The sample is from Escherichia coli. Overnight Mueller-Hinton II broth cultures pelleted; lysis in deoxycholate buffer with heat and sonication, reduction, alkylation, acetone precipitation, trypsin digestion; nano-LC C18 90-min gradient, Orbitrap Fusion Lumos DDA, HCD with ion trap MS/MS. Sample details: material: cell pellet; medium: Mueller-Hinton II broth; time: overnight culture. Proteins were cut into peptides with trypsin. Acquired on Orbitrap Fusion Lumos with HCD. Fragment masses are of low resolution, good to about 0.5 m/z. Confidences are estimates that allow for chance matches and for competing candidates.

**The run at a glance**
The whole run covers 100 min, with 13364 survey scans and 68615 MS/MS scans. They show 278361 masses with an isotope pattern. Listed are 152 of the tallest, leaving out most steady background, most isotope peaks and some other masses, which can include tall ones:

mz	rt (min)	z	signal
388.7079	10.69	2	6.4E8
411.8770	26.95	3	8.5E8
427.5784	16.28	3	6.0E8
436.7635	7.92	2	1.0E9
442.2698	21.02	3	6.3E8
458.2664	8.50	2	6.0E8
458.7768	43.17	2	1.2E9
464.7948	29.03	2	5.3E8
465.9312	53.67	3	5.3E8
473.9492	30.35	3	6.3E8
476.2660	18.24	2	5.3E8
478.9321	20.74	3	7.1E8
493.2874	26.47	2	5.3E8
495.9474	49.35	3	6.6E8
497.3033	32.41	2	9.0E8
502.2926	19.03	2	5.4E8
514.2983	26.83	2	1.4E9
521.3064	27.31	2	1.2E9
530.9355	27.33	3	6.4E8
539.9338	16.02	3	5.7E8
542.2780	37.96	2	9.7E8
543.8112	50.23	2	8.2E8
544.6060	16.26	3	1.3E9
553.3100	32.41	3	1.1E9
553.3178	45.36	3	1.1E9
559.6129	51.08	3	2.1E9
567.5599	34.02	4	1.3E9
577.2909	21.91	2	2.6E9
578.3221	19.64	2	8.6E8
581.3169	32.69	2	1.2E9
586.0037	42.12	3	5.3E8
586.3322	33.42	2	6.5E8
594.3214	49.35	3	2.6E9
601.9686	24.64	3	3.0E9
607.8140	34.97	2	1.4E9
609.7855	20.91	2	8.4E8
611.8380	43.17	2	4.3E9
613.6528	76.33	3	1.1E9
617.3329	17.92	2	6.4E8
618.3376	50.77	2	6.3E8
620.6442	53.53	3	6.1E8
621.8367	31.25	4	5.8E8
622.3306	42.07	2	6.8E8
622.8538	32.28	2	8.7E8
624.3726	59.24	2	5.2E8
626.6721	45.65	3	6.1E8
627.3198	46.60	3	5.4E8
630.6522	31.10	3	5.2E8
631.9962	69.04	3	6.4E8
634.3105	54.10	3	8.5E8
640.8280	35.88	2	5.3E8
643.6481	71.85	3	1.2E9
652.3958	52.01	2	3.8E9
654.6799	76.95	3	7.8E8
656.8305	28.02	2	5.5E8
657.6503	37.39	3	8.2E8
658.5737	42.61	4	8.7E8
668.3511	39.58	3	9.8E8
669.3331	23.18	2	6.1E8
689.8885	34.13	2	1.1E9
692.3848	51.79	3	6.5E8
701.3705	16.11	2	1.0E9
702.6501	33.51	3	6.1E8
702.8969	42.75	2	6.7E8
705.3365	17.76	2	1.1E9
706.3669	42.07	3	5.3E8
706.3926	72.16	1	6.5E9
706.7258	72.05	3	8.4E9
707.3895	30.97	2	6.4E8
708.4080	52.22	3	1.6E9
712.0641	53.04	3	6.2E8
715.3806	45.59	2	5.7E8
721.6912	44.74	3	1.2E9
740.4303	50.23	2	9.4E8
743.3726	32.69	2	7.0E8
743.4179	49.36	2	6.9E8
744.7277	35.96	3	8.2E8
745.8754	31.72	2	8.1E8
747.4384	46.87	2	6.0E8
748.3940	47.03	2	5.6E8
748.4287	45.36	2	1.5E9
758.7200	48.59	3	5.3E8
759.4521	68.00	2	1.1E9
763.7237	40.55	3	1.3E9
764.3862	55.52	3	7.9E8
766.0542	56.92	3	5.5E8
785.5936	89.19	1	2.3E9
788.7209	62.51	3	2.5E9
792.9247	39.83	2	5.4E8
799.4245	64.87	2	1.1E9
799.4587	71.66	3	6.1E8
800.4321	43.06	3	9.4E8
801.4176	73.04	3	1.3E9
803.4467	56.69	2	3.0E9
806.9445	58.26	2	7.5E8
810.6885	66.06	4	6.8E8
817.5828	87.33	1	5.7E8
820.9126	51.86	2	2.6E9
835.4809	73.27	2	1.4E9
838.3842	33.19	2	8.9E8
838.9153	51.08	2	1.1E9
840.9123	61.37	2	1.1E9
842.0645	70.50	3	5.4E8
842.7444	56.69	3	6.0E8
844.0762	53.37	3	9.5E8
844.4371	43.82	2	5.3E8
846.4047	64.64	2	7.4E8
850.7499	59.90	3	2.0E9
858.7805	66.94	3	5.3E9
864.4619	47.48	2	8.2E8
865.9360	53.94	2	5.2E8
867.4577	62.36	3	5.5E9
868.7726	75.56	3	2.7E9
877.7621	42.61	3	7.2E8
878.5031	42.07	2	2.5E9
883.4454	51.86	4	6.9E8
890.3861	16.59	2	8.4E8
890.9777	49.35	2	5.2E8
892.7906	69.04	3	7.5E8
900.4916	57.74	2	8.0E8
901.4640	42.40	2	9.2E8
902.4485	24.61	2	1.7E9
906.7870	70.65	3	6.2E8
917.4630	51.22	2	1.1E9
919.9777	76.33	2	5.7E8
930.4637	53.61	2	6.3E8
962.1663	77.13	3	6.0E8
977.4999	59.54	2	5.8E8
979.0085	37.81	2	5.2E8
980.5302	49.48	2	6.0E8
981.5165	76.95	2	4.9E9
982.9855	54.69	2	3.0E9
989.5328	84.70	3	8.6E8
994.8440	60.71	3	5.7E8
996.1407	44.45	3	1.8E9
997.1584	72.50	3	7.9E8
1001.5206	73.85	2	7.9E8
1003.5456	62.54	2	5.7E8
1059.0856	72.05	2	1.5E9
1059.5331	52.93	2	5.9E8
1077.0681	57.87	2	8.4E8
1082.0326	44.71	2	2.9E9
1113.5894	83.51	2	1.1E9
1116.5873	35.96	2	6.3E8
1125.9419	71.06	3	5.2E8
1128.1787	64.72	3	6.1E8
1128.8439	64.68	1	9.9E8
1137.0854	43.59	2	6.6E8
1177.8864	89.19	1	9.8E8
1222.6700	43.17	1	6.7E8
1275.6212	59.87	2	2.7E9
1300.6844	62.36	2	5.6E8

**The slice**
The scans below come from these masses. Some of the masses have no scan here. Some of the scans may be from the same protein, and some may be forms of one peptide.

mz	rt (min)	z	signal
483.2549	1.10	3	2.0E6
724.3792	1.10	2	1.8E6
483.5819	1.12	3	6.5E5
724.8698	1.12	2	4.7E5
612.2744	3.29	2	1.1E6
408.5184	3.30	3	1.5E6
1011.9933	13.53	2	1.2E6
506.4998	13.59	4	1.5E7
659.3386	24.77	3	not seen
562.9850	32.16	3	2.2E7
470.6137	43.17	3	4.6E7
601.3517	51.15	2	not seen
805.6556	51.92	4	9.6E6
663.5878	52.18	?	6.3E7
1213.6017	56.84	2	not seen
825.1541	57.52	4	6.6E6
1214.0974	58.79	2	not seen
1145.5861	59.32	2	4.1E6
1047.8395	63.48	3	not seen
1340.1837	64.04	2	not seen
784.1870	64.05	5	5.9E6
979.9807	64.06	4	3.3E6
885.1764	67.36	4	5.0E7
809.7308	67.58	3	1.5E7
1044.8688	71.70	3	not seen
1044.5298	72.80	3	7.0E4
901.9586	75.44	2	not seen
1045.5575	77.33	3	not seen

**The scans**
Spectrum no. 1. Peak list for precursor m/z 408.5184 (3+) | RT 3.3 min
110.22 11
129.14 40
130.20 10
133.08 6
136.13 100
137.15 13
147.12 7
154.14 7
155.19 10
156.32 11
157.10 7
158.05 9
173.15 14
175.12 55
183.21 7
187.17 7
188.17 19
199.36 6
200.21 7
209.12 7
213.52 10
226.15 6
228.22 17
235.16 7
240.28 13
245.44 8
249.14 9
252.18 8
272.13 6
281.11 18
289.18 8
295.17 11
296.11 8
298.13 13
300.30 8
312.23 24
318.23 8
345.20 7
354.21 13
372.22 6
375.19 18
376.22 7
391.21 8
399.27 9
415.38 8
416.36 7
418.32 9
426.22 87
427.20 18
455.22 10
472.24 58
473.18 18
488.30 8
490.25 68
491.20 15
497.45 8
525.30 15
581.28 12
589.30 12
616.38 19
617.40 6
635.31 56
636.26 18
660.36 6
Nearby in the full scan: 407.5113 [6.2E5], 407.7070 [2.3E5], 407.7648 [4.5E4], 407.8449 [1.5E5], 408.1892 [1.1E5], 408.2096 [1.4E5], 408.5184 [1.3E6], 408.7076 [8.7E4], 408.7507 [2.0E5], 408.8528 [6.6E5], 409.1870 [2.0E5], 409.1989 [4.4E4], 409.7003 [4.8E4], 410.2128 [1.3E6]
Proposed peptide: RAM[Oxidation]DVYC[Carbamidomethyl]HR (prob. 99%)
From: Acetate kinase (ackA, P0A6A5)
Marked peaks:
175.12 y1 +R
312.23 y2 +H
472.24 y3 +C[Carbamidomethyl]
635.31 y4 +Y
318.23 y4++
228.22 b2 +RA
375.19 b3 +M[Oxidation]
188.17 b3++
490.25 b4 +D
589.30 b5 +V
455.22 y3-NH3
129.14 a1
200.21 a2
295.17 b5++ or y2-NH3
525.30 b8++ or y8-H2O++
110.22 imm. H
136.13 imm. Y
473.18 y3 M+1
491.20 b4 M+1
636.26 y4 M+1

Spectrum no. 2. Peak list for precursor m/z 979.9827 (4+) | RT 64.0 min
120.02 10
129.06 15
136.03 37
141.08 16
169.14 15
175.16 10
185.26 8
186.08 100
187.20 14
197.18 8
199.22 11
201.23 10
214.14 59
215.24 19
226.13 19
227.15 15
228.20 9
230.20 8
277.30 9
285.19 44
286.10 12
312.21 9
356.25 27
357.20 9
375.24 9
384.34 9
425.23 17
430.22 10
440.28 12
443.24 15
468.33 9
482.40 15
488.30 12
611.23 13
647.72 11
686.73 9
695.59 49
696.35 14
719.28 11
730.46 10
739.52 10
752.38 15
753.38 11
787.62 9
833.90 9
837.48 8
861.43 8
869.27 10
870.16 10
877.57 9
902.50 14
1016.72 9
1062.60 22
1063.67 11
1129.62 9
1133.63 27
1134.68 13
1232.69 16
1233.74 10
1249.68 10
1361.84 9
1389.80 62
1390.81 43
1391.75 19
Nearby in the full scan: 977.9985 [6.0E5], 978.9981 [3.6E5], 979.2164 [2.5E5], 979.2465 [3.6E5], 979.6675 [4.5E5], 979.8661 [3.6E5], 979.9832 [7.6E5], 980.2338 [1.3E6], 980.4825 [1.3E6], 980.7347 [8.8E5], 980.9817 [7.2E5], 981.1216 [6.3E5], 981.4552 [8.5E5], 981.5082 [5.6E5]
Proposed peptide: NVAVFDTAFHQTMPEESYLYALPYNLYKEHGIR (prob. 90%)
From: Acetate kinase (ackA, P0A6A5)
Marked peaks:
175.16 y1 +R
482.40 y4 +HGI
611.23 y5 +E
739.52 y6 +K
902.50 y7 +Y
1129.62 y9 +NL
1389.80 y11 +PY
695.59 y11++
787.62 y13++ +AL
214.14 b2 +NV
285.19 b3 +A
384.34 b4 +V
186.08 a2
356.25 a4
120.02 imm. F
136.03 imm. Y
1390.81 y11 M+1

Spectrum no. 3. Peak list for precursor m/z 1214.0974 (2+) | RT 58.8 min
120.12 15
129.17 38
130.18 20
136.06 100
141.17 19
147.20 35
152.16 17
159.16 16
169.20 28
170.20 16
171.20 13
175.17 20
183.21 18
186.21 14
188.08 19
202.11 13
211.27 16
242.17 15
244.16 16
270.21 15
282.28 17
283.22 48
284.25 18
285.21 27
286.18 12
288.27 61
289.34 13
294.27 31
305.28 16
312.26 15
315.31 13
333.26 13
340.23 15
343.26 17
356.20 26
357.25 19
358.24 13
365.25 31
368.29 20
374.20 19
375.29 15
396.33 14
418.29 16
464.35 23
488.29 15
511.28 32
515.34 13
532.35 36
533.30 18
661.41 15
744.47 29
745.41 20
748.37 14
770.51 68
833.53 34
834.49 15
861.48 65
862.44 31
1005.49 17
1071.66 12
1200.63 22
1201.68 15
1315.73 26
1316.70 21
Proposed peptide: NSTAMLTTFNEVNMKPIMDLR with an M+1 precursor (prob. 55%); NSTAMLTTFNEVN[Deamidated]MKPIMDLR (prob. 5%)
Deamidation and a 13C precursor both add about 1 Da.
From: Dihydrolipoyllysine-residue succinyltransferase component of 2-oxoglutarate dehydrogenase complex (sucB, P0AFG7), if the peptide is right
Marked peaks under the best match:
175.17 y1 +R
288.27 y2 +L
744.47 y6
202.11 b2 +NS
374.20 b4 +TA
270.21 y2-H2O
285.21 b3-H2O
356.20 b4-H2O
488.29 b5-NH3
120.12 imm. F

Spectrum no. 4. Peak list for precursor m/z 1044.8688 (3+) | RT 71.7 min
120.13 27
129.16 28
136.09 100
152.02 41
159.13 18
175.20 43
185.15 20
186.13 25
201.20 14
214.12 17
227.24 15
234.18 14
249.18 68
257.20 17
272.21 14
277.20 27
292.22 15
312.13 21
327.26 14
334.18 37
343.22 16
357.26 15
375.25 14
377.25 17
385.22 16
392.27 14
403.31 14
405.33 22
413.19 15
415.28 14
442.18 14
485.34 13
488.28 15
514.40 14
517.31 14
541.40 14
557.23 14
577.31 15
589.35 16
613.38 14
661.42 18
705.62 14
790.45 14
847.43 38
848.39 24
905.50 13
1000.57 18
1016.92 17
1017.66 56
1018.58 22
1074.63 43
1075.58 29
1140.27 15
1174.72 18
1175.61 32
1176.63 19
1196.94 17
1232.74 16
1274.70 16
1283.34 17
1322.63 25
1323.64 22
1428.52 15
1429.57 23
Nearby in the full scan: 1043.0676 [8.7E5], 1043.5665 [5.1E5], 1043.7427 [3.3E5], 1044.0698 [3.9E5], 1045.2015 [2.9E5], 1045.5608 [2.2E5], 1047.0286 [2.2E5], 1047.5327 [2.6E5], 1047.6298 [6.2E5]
Proposed peptide: YIGAYTALMDGRLDAVVFTGGIGENAAMVR with an M+1 precursor (prob. 98%)
From: Acetate kinase (ackA, P0A6A5)
Marked peaks:
175.20 y1 +R
661.42 y6
790.45 y7 +E
847.43 y8 +G
1017.66 y10 +GI
1074.63 y11 +G
1175.61 y12 +T
1322.63 y13 +F
1140.27 y22++
1196.94 y23++ +L
1428.52 y28++
277.20 b2 +YI
334.18 b3 +G
905.50 b17++
257.20 y2-NH3
1000.57 y10-NH3
249.18 a2
377.25 a4
405.33 y3 or b4
120.13 imm. F
136.09 imm. Y
848.39 y8 M+1
1018.58 y10 M+1
1075.58 y11 M+1
1176.63 y12 M+1
1323.64 y13 M+1

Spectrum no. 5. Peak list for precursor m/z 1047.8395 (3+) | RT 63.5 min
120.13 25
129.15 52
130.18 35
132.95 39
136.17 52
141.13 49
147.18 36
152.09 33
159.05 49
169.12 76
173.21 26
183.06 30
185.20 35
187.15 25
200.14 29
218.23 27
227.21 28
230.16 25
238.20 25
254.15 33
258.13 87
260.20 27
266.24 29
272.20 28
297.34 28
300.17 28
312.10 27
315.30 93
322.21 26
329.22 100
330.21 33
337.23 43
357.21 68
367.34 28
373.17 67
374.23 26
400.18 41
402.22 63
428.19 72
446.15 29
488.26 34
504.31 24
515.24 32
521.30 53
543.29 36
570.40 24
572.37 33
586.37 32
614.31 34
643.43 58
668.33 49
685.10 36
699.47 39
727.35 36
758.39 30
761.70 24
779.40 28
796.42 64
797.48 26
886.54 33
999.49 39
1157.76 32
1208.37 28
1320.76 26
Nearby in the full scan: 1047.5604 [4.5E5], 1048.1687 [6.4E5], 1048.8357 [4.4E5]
Proposed peptide: APC[Carbamidomethyl]VWLPGNHDFQPAMYSALQDAGISPAK (prob. 99%)
From: 3',5'-cyclic adenosine monophosphate phosphodiesterase CpdA (cpdA, P0AEW5)
Marked peaks:
147.18 y1 +K
218.23 y2 +A
315.30 y3 +P
402.22 y4 +S
515.24 y5 +I
572.37 y6 +G
643.43 y7 +A
322.21 y7++
758.39 y8 +D
886.54 y9 +Q
999.49 y10 +L
1157.76 y12 +SA
1320.76 y13 +Y
1208.37 y23++
169.12 b2 +AP
329.22 b3 +C[Carbamidomethyl]
428.19 b4 +V
614.31 b5 +W
727.35 b6 +L
129.15 y1-H2O
200.14 y2-H2O
312.10 b3-NH3
141.13 a2
761.70 y15++ or b13++
120.13 imm. F
136.17 imm. Y
159.05 imm. W

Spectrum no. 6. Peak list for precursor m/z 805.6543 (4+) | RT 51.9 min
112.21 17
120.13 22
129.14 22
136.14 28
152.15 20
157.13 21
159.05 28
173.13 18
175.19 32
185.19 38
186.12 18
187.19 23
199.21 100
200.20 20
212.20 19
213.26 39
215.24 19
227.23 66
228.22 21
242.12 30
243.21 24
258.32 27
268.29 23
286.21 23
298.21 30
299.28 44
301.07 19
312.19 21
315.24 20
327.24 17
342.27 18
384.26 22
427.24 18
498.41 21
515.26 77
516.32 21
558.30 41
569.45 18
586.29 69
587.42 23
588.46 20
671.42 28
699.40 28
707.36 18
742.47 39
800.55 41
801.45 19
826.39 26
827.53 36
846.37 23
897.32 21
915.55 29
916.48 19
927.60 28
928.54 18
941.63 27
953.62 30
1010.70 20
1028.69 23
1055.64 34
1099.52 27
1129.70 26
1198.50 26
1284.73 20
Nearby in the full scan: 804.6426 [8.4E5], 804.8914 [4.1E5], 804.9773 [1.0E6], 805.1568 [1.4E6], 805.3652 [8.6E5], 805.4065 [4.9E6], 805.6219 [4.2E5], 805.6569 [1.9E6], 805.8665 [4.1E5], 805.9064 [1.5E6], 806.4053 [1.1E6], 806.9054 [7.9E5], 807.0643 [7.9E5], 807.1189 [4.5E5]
Proposed peptide: LLATPSTC[Carbamidomethyl]VQFKPHC[Carbamidomethyl]SNFTLDTIAPGWR with an M+2 precursor (prob. 75%); LLATPSTC[Carbamidomethyl]VQFKPHC[Carbamidomethyl]SN[Deamidated]FTLDTIAPGWR with an M+1 precursor (prob. 10%)
Deamidation and a 13C precursor both add about 1 Da.
From: 3',5'-cyclic adenosine monophosphate phosphodiesterase CpdA (cpdA, P0AEW5)
Marked peaks under the best match:
175.19 y1 +R
515.26 y4 +PGW
258.32 y4++
586.29 y5 +A
699.40 y6 +I
800.55 y7 +T
1028.69 y9 +LD
1129.70 y10 +T
227.23 b2 +LL
298.21 b3 +A
157.13 y1-H2O
927.60 y16-H2O++
826.39 b8-H2O
199.21 a2
915.55 y8 or a9
120.13 imm. F
159.05 imm. W
516.32 y4 M+1
587.42 y5 M+1
801.45 y7 M+1

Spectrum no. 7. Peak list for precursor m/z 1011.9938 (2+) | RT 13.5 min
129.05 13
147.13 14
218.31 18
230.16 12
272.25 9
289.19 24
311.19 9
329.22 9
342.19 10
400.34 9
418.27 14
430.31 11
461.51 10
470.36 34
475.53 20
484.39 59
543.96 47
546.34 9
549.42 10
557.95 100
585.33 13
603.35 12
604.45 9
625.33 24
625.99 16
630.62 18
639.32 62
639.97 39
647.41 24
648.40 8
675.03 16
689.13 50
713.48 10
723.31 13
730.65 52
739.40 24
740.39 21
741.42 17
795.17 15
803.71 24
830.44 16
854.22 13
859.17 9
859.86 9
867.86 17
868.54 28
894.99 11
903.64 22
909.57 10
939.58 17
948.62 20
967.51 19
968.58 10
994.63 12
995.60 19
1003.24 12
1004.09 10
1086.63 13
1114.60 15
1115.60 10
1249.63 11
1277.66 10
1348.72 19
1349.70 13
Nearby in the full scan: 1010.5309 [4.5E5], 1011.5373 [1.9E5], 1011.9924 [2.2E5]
Proposed peptide: RYGAHGTSHFYVTQEAAK (prob. 99%)
From: Acetate kinase (ackA, P0A6A5)
Marked peaks:
147.13 y1 +K
218.31 y2 +A
289.19 y3 +A
418.27 y4 +E
546.34 y5 +Q
647.41 y6 +T
909.57 y8 +YV
585.33 b5
830.44 b8 +GTS
967.51 b9 +H
484.39 b9++
1114.60 b10 +F
557.95 b10++
1277.66 b11 +Y
639.32 b11++
689.13 b12++ +V
903.64 b16++
272.25 y3-NH3
400.34 y4-H2O
430.31 b4-H2O
625.33 b6-NH3
129.05 a1 or y1-H2O
1003.24 parent-H2O++
648.40 y6 M+1
968.58 b9 M+1
1115.60 b10 M+1

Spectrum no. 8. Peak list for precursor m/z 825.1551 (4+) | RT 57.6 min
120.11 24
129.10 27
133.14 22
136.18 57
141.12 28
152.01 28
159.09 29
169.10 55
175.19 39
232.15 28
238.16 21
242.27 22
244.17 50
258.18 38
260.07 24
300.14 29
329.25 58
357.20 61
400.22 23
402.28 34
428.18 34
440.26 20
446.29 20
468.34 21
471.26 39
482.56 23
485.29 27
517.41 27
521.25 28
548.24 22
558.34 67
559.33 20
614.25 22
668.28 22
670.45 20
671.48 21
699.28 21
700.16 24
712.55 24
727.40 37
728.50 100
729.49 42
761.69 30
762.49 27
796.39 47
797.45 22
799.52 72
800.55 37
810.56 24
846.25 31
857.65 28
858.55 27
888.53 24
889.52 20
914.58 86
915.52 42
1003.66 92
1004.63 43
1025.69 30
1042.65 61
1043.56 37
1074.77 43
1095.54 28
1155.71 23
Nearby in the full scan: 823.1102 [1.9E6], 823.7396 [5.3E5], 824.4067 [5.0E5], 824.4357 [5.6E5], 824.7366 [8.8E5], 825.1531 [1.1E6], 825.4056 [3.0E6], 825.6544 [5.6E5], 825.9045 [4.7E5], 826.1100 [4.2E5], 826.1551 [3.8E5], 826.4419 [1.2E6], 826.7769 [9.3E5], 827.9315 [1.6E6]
Compared with scan 5, this peptide measures about 156.09 Da heavier. Recurring here: scan 5's b2, b3, b4, b5 and b6. Shifted by that mass: scan 5's y3 to 471.26 (y4 here), y4 to 558.34 (y5 here), y5 to 671.48 (y6 here), y6 to 728.50 (y7 here), y7 to 799.52 (y8 here).
Proposed peptide: APC[Carbamidomethyl]VWLPGNHDFQPAMYSALQDAGISPAKR (prob. 99%)
From: 3',5'-cyclic adenosine monophosphate phosphodiesterase CpdA (cpdA, P0AEW5)
Marked peaks:
175.19 y1 +R
471.26 y4 +PAK
558.34 y5 +S
671.48 y6 +I
728.50 y7 +G
799.52 y8 +A
914.58 y9 +D
1042.65 y10 +Q
1155.71 y11 +L
888.53 y17++
169.10 b2 +AP
329.25 b3 +C[Carbamidomethyl]
428.18 b4 +V
614.25 b5 +W
727.40 b6 +L
810.56 b14++
846.25 b15++ +A
141.12 a2
400.22 a4 or y8++
120.11 imm. F
136.18 imm. Y
159.09 imm. W
559.33 y5 M+1
729.49 y7 M+1
800.55 y8 M+1
915.52 y9 M+1
1043.56 y10 M+1

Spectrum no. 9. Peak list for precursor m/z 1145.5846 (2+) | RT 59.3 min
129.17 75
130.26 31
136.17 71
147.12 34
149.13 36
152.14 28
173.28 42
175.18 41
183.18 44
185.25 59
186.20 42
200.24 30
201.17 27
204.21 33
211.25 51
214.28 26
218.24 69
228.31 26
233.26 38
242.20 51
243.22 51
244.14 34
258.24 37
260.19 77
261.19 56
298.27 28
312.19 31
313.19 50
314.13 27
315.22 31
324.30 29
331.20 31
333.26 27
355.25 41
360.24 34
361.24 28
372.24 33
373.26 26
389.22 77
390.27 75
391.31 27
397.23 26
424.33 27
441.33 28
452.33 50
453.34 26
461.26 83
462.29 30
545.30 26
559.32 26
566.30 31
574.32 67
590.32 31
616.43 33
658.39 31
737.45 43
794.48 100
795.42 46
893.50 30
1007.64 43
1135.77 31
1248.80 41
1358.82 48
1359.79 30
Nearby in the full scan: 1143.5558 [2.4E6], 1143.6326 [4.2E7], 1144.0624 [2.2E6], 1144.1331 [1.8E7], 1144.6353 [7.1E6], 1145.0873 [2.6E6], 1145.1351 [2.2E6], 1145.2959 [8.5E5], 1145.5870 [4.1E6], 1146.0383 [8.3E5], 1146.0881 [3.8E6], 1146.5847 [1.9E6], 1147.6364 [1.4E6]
Proposed peptide: MQENSPLLQLQNVGYLAGDAK with an M+1 precursor (prob. 99%)
From: ATP-binding component of a transport system (ybbL, A0A9Q6ZQP0)
Marked peaks:
147.12 y1 +K
218.24 y2 +A
333.26 y3 +D
390.27 y4 +G
461.26 y5 +A
574.32 y6 +L
737.45 y7 +Y
794.48 y8 +G
893.50 y9 +V
1007.64 y10 +N
1135.77 y11 +Q
1248.80 y12 +L
260.19 b2 +MQ
389.22 b3 +E
590.32 b5 +NS
129.17 y1-H2O
200.24 y2-H2O
559.32 y11-H2O++
242.20 b2-H2O
372.24 b3-NH3 or y4-H2O
136.17 imm. Y
391.31 y4 M+1
462.29 y5 M+1
795.42 y8 M+1

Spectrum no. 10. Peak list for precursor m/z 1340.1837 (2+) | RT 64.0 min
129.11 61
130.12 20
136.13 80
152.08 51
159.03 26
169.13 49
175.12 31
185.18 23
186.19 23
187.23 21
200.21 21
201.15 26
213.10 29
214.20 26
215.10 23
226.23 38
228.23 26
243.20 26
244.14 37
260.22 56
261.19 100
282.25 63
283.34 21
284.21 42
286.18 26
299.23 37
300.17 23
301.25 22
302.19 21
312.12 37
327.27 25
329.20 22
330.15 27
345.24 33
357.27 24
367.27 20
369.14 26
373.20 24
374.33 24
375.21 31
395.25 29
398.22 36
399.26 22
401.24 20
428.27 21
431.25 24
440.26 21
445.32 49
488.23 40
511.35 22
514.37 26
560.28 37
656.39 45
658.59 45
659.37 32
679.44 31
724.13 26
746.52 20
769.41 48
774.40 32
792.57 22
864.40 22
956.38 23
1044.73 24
Proposed peptide: SGDIDPAIIFHLHDTLGMSVDAINK (prob. 90%)
From: Acetate kinase (ackA, P0A6A5)
Marked peaks:
261.19 y2 +NK
374.33 y3 +I
445.32 y4 +A
560.28 y5 +D
746.52 y7 +SV
260.22 b3 +SGD
373.20 b4 +I
488.23 b5 +D
656.39 b7 +PA
769.41 b8 +I
129.11 y1-H2O
243.20 y2-H2O
357.27 y3-NH3
428.27 y4-NH3
864.40 b9-H2O
345.24 a4

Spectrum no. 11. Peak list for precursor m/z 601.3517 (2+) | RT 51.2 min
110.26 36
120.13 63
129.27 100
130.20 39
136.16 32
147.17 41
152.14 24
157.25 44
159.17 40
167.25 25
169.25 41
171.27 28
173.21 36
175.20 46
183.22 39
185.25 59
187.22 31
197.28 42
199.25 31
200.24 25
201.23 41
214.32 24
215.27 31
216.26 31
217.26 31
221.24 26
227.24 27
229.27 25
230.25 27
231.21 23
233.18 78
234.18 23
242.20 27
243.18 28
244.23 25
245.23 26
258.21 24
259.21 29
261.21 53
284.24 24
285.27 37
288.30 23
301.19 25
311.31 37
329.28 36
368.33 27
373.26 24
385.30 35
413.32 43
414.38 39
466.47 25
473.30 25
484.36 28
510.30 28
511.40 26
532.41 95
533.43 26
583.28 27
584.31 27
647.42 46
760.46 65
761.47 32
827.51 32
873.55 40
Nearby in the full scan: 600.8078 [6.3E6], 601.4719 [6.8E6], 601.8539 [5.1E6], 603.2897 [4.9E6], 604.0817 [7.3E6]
Proposed peptide: ISQILDFPLR (prob. 99%)
From: Putrescine export system ATP-binding protein SapF (sapF, P0AAH8)
Marked peaks:
175.20 y1 +R
288.30 y2 +L
385.30 y3 +P
532.41 y4 +F
647.42 y5 +D
760.46 y6 +L
873.55 y7 +I
201.23 b2 +IS
329.28 b3 +Q
368.33 y3-NH3
183.22 b2-H2O
173.21 a2
301.19 a3
120.13 imm. F
533.43 y4 M+1
761.47 y6 M+1

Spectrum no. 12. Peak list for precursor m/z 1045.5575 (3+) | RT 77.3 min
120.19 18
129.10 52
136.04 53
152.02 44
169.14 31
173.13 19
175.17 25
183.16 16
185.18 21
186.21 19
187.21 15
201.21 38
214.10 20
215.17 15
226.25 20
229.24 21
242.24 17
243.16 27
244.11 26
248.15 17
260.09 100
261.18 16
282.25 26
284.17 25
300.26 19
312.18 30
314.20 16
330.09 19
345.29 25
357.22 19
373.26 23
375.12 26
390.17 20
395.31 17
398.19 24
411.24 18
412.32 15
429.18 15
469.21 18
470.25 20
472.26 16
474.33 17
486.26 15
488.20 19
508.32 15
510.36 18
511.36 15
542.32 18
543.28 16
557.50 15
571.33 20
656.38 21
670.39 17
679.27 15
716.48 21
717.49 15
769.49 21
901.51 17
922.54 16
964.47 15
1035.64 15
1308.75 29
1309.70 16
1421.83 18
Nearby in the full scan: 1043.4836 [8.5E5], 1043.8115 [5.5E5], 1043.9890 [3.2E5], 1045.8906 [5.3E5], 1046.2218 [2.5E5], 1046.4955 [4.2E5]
Relative to scan 10, the neutral mass is about 455.30 Da heavier. Recurring here: scan 10's b3, b4, b5, b7 and b8. Moved by the same mass: scan 10's y2 to 716.48 (y6 here).
Proposed peptide: SGDIDPAIIFHLHDTLGMSVDAINKLLTK (prob. 90%)
From: Acetate kinase (ackA, P0A6A5)
Marked peaks:
248.15 y2 +TK
474.33 y4 +LL
716.48 y6 +NK
260.09 b3 +SGD
373.26 b4 +I
488.20 b5 +D
656.38 b7 +PA
769.49 b8 +I
129.10 y1-H2O
242.24 b3-H2O
470.25 b5-H2O
345.29 a4
120.19 imm. F

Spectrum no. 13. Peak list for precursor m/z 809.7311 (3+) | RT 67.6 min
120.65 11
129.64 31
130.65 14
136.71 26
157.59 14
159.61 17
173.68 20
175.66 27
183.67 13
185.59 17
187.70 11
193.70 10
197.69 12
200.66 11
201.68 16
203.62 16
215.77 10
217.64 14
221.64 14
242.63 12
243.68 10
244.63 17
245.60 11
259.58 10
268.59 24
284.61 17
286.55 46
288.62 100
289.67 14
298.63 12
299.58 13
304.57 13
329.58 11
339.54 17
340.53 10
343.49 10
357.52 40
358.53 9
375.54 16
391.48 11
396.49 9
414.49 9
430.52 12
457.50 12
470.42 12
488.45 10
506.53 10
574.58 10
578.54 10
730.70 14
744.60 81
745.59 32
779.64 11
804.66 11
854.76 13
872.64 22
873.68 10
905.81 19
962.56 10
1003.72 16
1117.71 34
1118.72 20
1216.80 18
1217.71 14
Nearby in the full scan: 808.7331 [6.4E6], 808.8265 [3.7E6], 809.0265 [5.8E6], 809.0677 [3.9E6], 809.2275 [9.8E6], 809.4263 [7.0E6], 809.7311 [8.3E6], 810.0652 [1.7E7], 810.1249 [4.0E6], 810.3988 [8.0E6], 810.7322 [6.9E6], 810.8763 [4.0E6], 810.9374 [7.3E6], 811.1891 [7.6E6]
Proposed peptide: NSTAMLTTFNEVN[Deamidated]MKPIMDLR (prob. 35%); N[Deamidated]STAMLTTFNEVNMKPIMDLR (prob. 30%); NSTAMLTTFN[Deamidated]EVNMKPIMDLR (prob. 25%)
Same sequence; the site is what is uncertain.
From: Dihydrolipoyllysine-residue succinyltransferase component of 2-oxoglutarate dehydrogenase complex (sucB, P0AFG7)
Marked peaks under the best match:
744.60 y6
872.64 y7 +K
1003.72 y8 +M
1118.72 y9 +N[Deamidated]
804.66 y13++
905.81 y15++ +TT
745.59 y6 M+1
873.68 y7 M+1

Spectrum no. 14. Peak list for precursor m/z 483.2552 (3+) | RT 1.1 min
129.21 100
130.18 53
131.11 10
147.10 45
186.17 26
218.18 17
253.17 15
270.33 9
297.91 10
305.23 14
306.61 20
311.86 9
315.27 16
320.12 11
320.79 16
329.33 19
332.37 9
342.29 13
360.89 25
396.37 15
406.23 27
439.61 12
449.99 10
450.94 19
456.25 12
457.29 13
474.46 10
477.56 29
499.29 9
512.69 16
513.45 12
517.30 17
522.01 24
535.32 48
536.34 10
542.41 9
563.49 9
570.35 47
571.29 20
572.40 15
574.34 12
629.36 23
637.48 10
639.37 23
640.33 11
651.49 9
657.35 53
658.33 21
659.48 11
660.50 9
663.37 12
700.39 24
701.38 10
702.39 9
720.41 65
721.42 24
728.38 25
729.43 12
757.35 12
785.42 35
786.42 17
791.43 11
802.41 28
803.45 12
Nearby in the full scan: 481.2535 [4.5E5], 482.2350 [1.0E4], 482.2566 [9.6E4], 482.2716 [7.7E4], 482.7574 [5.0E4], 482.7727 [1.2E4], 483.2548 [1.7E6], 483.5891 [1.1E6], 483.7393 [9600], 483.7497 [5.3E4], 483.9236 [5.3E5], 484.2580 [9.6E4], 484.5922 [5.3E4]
Proposed peptide: LREGNSAGKETSAK (prob. 99%)
From: Dihydrolipoyllysine-residue succinyltransferase component of 2-oxoglutarate dehydrogenase complex (sucB, P0AFG7)
Marked peaks:
147.10 y1 +K
218.18 y2 +A
305.23 y3 +S
406.23 y4 +T
535.32 y5 +E
663.37 y6 +K
332.37 y6++
720.41 y7 +G
360.89 y7++
791.43 y8 +A
396.37 y8++
456.25 b4
570.35 b5 +N
657.35 b6 +S
329.33 b6++
728.38 b7 +A
785.42 b8 +G
457.29 b9++ +K
522.01 b10++ +E
651.49 b13++ +TSA
129.21 y1-H2O
517.30 y5-H2O
253.17 b2-NH3
639.37 b6-H2O
629.36 a6
536.34 y5 M+1
571.29 b5 M+1
658.33 b6 M+1
721.42 y7 M+1
729.43 b7 M+1
786.42 b8 M+1

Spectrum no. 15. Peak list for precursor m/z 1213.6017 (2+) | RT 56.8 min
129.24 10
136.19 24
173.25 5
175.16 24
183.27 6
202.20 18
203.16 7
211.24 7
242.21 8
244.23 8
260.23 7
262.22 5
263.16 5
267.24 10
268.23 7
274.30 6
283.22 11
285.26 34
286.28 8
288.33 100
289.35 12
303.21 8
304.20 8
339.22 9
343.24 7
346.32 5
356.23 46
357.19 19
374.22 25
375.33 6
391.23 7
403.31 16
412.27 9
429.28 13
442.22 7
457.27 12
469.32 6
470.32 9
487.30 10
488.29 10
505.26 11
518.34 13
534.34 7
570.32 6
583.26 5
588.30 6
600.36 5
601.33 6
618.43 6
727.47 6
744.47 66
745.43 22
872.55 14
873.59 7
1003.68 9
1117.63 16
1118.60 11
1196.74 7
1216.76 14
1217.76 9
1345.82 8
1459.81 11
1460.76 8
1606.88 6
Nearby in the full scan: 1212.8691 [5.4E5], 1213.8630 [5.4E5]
Proposed peptide: NSTAMLTTFNEVNMKPIMDLR (prob. 99%)
From: Dihydrolipoyllysine-residue succinyltransferase component of 2-oxoglutarate dehydrogenase complex (sucB, P0AFG7)
Marked peaks:
175.16 y1 +R
288.33 y2 +L
403.31 y3 +D
534.34 y4 +M
744.47 y6 +PI
872.55 y7 +K
1003.68 y8 +M
1117.63 y9 +N
1216.76 y10 +V
1345.82 y11 +E
1459.81 y12 +N
1606.88 y13 +F
202.20 b2 +NS
303.21 b3 +T
374.22 b4 +A
505.26 b5 +M
618.43 b6 +L
727.47 y6-NH3
285.26 b3-H2O
356.23 b4-H2O
487.30 b5-H2O
488.29 b5-NH3
600.36 b6-H2O
601.33 b6-NH3
346.32 a4
375.33 b4 M+1
745.43 y6 M+1
873.59 y7 M+1
1118.60 y9 M+1
1217.76 y10 M+1
1460.76 y12 M+1

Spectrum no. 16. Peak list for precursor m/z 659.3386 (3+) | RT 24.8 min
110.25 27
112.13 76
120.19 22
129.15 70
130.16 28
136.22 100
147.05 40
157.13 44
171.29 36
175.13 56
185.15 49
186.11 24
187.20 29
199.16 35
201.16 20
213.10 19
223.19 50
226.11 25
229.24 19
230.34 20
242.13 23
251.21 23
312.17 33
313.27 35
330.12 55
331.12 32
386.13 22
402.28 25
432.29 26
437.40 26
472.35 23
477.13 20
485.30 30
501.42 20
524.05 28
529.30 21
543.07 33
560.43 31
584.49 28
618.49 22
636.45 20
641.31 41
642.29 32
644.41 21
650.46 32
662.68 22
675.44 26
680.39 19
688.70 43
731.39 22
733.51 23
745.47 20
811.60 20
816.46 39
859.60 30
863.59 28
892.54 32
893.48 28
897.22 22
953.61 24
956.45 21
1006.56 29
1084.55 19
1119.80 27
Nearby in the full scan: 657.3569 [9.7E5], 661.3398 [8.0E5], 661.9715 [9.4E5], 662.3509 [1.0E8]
Proposed peptide: HISDQVLVMHQGEVVER (prob. 90%)
From: Putrescine export system ATP-binding protein SapF (sapF, P0AAH8)
Marked peaks:
175.13 y1 +R
816.46 y7
953.61 y8 +H
477.13 y8++
1084.55 y9 +M
543.07 y9++
863.59 y15++
251.21 b2 +HI
680.39 b6
892.54 b8 +LV
157.13 y1-H2O
223.19 a2
110.25 imm. H

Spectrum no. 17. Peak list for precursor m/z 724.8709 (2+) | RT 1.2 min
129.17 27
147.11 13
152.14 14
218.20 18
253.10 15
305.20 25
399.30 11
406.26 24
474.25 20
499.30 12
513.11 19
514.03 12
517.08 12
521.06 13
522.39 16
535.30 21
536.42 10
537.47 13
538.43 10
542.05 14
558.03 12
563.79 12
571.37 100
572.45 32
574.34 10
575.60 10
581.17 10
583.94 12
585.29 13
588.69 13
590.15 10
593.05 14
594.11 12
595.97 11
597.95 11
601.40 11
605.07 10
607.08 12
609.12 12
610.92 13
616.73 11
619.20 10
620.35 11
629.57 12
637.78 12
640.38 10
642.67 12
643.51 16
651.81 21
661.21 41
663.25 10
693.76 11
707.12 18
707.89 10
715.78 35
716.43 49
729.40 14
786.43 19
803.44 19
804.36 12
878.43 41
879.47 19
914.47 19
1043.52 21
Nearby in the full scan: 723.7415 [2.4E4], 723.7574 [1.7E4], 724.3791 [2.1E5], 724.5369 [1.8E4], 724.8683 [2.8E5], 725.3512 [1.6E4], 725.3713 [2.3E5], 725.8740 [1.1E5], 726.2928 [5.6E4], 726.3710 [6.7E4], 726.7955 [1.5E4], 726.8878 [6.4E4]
Against scan 14, the neutral mass is about 0.98 Da heavier. Recurring here: scan 14's y1, y2, y3, y4, y5 and y6.
Proposed peptide: LREGN[Deamidated]SAGKETSAK (prob. 99%)
From: Dihydrolipoyllysine-residue succinyltransferase component of 2-oxoglutarate dehydrogenase complex (sucB, P0AFG7)
Marked peaks:
147.11 y1 +K
218.20 y2 +A
305.20 y3 +S
406.26 y4 +T
535.30 y5 +E
663.25 y6 +K
878.43 y9 +SAG
399.30 b3 +LRE
571.37 b5 +GN[Deamidated]
729.40 b7 +SA
786.43 b8 +G
914.47 b9 +K
1043.52 b10 +E
129.17 y1-H2O
253.10 b2-NH3
640.38 b6-H2O
715.78 parent-H2O++
572.45 b5 M+1
879.47 y9 M+1

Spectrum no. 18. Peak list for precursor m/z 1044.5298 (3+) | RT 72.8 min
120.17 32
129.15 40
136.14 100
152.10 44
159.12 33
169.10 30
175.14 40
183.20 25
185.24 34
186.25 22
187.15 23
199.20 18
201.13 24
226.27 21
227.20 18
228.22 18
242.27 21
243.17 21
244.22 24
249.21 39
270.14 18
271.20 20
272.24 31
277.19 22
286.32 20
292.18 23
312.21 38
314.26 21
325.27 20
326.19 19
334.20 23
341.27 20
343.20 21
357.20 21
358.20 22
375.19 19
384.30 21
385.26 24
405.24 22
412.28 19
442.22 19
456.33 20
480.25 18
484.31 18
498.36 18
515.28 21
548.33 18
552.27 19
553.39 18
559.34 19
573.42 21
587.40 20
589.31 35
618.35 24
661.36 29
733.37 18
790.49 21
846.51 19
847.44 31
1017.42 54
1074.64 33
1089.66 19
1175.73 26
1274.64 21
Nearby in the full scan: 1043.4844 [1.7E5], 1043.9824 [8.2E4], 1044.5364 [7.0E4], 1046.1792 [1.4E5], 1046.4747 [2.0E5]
Proposed peptide: YIGAYTALMDGRLDAVVFTGGIGENAAMVR (prob. 90%)
From: Acetate kinase (ackA, P0A6A5)
Marked peaks:
175.14 y1 +R
661.36 y6
790.49 y7 +E
847.44 y8 +G
1175.73 y12
277.19 b2 +YI
334.20 b3 +G
249.21 a2
405.24 y3 or b4
1017.42 y10 or y20++
1074.64 y11 or y21++
120.17 imm. F
136.14 imm. Y

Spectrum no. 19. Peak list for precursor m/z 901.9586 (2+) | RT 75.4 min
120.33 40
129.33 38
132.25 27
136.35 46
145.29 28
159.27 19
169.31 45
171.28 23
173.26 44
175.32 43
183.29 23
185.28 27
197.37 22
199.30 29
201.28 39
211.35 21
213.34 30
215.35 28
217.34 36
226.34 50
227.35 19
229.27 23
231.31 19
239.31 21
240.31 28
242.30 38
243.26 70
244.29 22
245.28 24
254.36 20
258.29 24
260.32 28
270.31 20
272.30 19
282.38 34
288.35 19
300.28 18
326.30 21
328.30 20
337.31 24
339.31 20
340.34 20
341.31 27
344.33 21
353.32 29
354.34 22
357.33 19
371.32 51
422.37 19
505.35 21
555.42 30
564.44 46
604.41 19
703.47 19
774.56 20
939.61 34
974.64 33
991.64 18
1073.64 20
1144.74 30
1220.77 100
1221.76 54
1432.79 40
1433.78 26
Proposed peptide: NQQPDPAIFLDFLER (prob. 90%)
From: ATP-binding component of a transport system (ybbL, A0A9Q6ZQP0)
Marked peaks:
175.32 y1 +R
564.44 y4 +FLE
939.61 y7 +FLD
1220.77 y10 +PAI
1432.79 y12 +PD
243.26 b2 +NQ
371.32 b3 +Q
774.56 y6-H2O
353.32 b3-H2O
215.35 a2
120.33 imm. F
1221.76 y10 M+1
1433.78 y12 M+1

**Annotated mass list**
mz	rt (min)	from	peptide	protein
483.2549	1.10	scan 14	LREGNSAGKETSAK	sucB
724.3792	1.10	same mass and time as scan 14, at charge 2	LREGNSAGKETSAK	sucB
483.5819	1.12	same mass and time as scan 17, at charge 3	LREGN[Deamidated]SAGKETSAK	sucB
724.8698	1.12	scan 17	LREGN[Deamidated]SAGKETSAK	sucB
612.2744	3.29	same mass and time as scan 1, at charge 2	RAM[Oxidation]DVYC[Carbamidomethyl]HR	ackA
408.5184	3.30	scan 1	RAM[Oxidation]DVYC[Carbamidomethyl]HR	ackA
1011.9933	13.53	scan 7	RYGAHGTSHFYVTQEAAK	ackA
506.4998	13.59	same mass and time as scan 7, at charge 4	RYGAHGTSHFYVTQEAAK	ackA
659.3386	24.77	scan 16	HISDQVLVMHQGEVVER	sapF
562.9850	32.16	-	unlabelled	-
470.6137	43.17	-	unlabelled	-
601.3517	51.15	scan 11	ISQILDFPLR	sapF
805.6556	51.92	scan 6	LLATPSTC[Carbamidomethyl]VQFKPHC[Carbamidomethyl]SNFTLDTIAPGWR with an M+2 precursor (uncertain)	cpdA
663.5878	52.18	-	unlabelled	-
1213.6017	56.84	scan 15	NSTAMLTTFNEVNMKPIMDLR	sucB
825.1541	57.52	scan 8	APC[Carbamidomethyl]VWLPGNHDFQPAMYSALQDAGISPAKR	cpdA
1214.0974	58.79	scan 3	NSTAMLTTFNEVNMKPIMDLR with an M+1 precursor (uncertain)	sucB, if the peptide is right
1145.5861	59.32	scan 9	MQENSPLLQLQNVGYLAGDAK with an M+1 precursor	ybbL
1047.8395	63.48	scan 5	APC[Carbamidomethyl]VWLPGNHDFQPAMYSALQDAGISPAK	cpdA
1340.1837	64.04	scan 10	SGDIDPAIIFHLHDTLGMSVDAINK	ackA
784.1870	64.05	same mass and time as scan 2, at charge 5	NVAVFDTAFHQTMPEESYLYALPYNLYKEHGIR	ackA
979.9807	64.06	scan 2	NVAVFDTAFHQTMPEESYLYALPYNLYKEHGIR	ackA
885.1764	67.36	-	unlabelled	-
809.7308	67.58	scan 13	NSTAMLTTFNEVN[Deamidated]MKPIMDLR (site uncertain)	sucB
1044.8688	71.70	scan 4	YIGAYTALMDGRLDAVVFTGGIGENAAMVR with an M+1 precursor	ackA
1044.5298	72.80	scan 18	YIGAYTALMDGRLDAVVFTGGIGENAAMVR	ackA
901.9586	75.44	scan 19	NQQPDPAIFLDFLER	ybbL
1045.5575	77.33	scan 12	SGDIDPAIIFHLHDTLGMSVDAINKLLTK	ackA

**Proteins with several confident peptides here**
- Scans 1, 2, 4, 7, 10, 12 and 18: 6 peptides of Acetate kinase (ackA, P0A6A5). These scans cover residues 145-195, 244-272, 301-309 and 313-342 of its 400 residues.
- Scans 5, 6 and 8: 3 peptides of 3',5'-cyclic adenosine monophosphate phosphodiesterase CpdA (cpdA, P0AEW5). These scans cover residues 86-115 and 217-244 of its 275 residues.
- Scans 9 and 19: 2 peptides of ATP-binding component of a transport system (ybbL, A0A9Q6ZQP0). These scans cover residues 1-21 and 109-123 of its 225 residues.
- Scans 11 and 16: 2 peptides of Putrescine export system ATP-binding protein SapF (sapF, P0AAH8). These scans cover residues 107-116 and 216-232 of its 268 residues.
- Scans 13, 14, 15 and 17: 2 peptides of Dihydrolipoyllysine-residue succinyltransferase component of 2-oxoglutarate dehydrogenase complex (sucB, P0AFG7). These scans cover residues 77-90 and 197-217 of its 405 residues. Scan 3 may belong here too.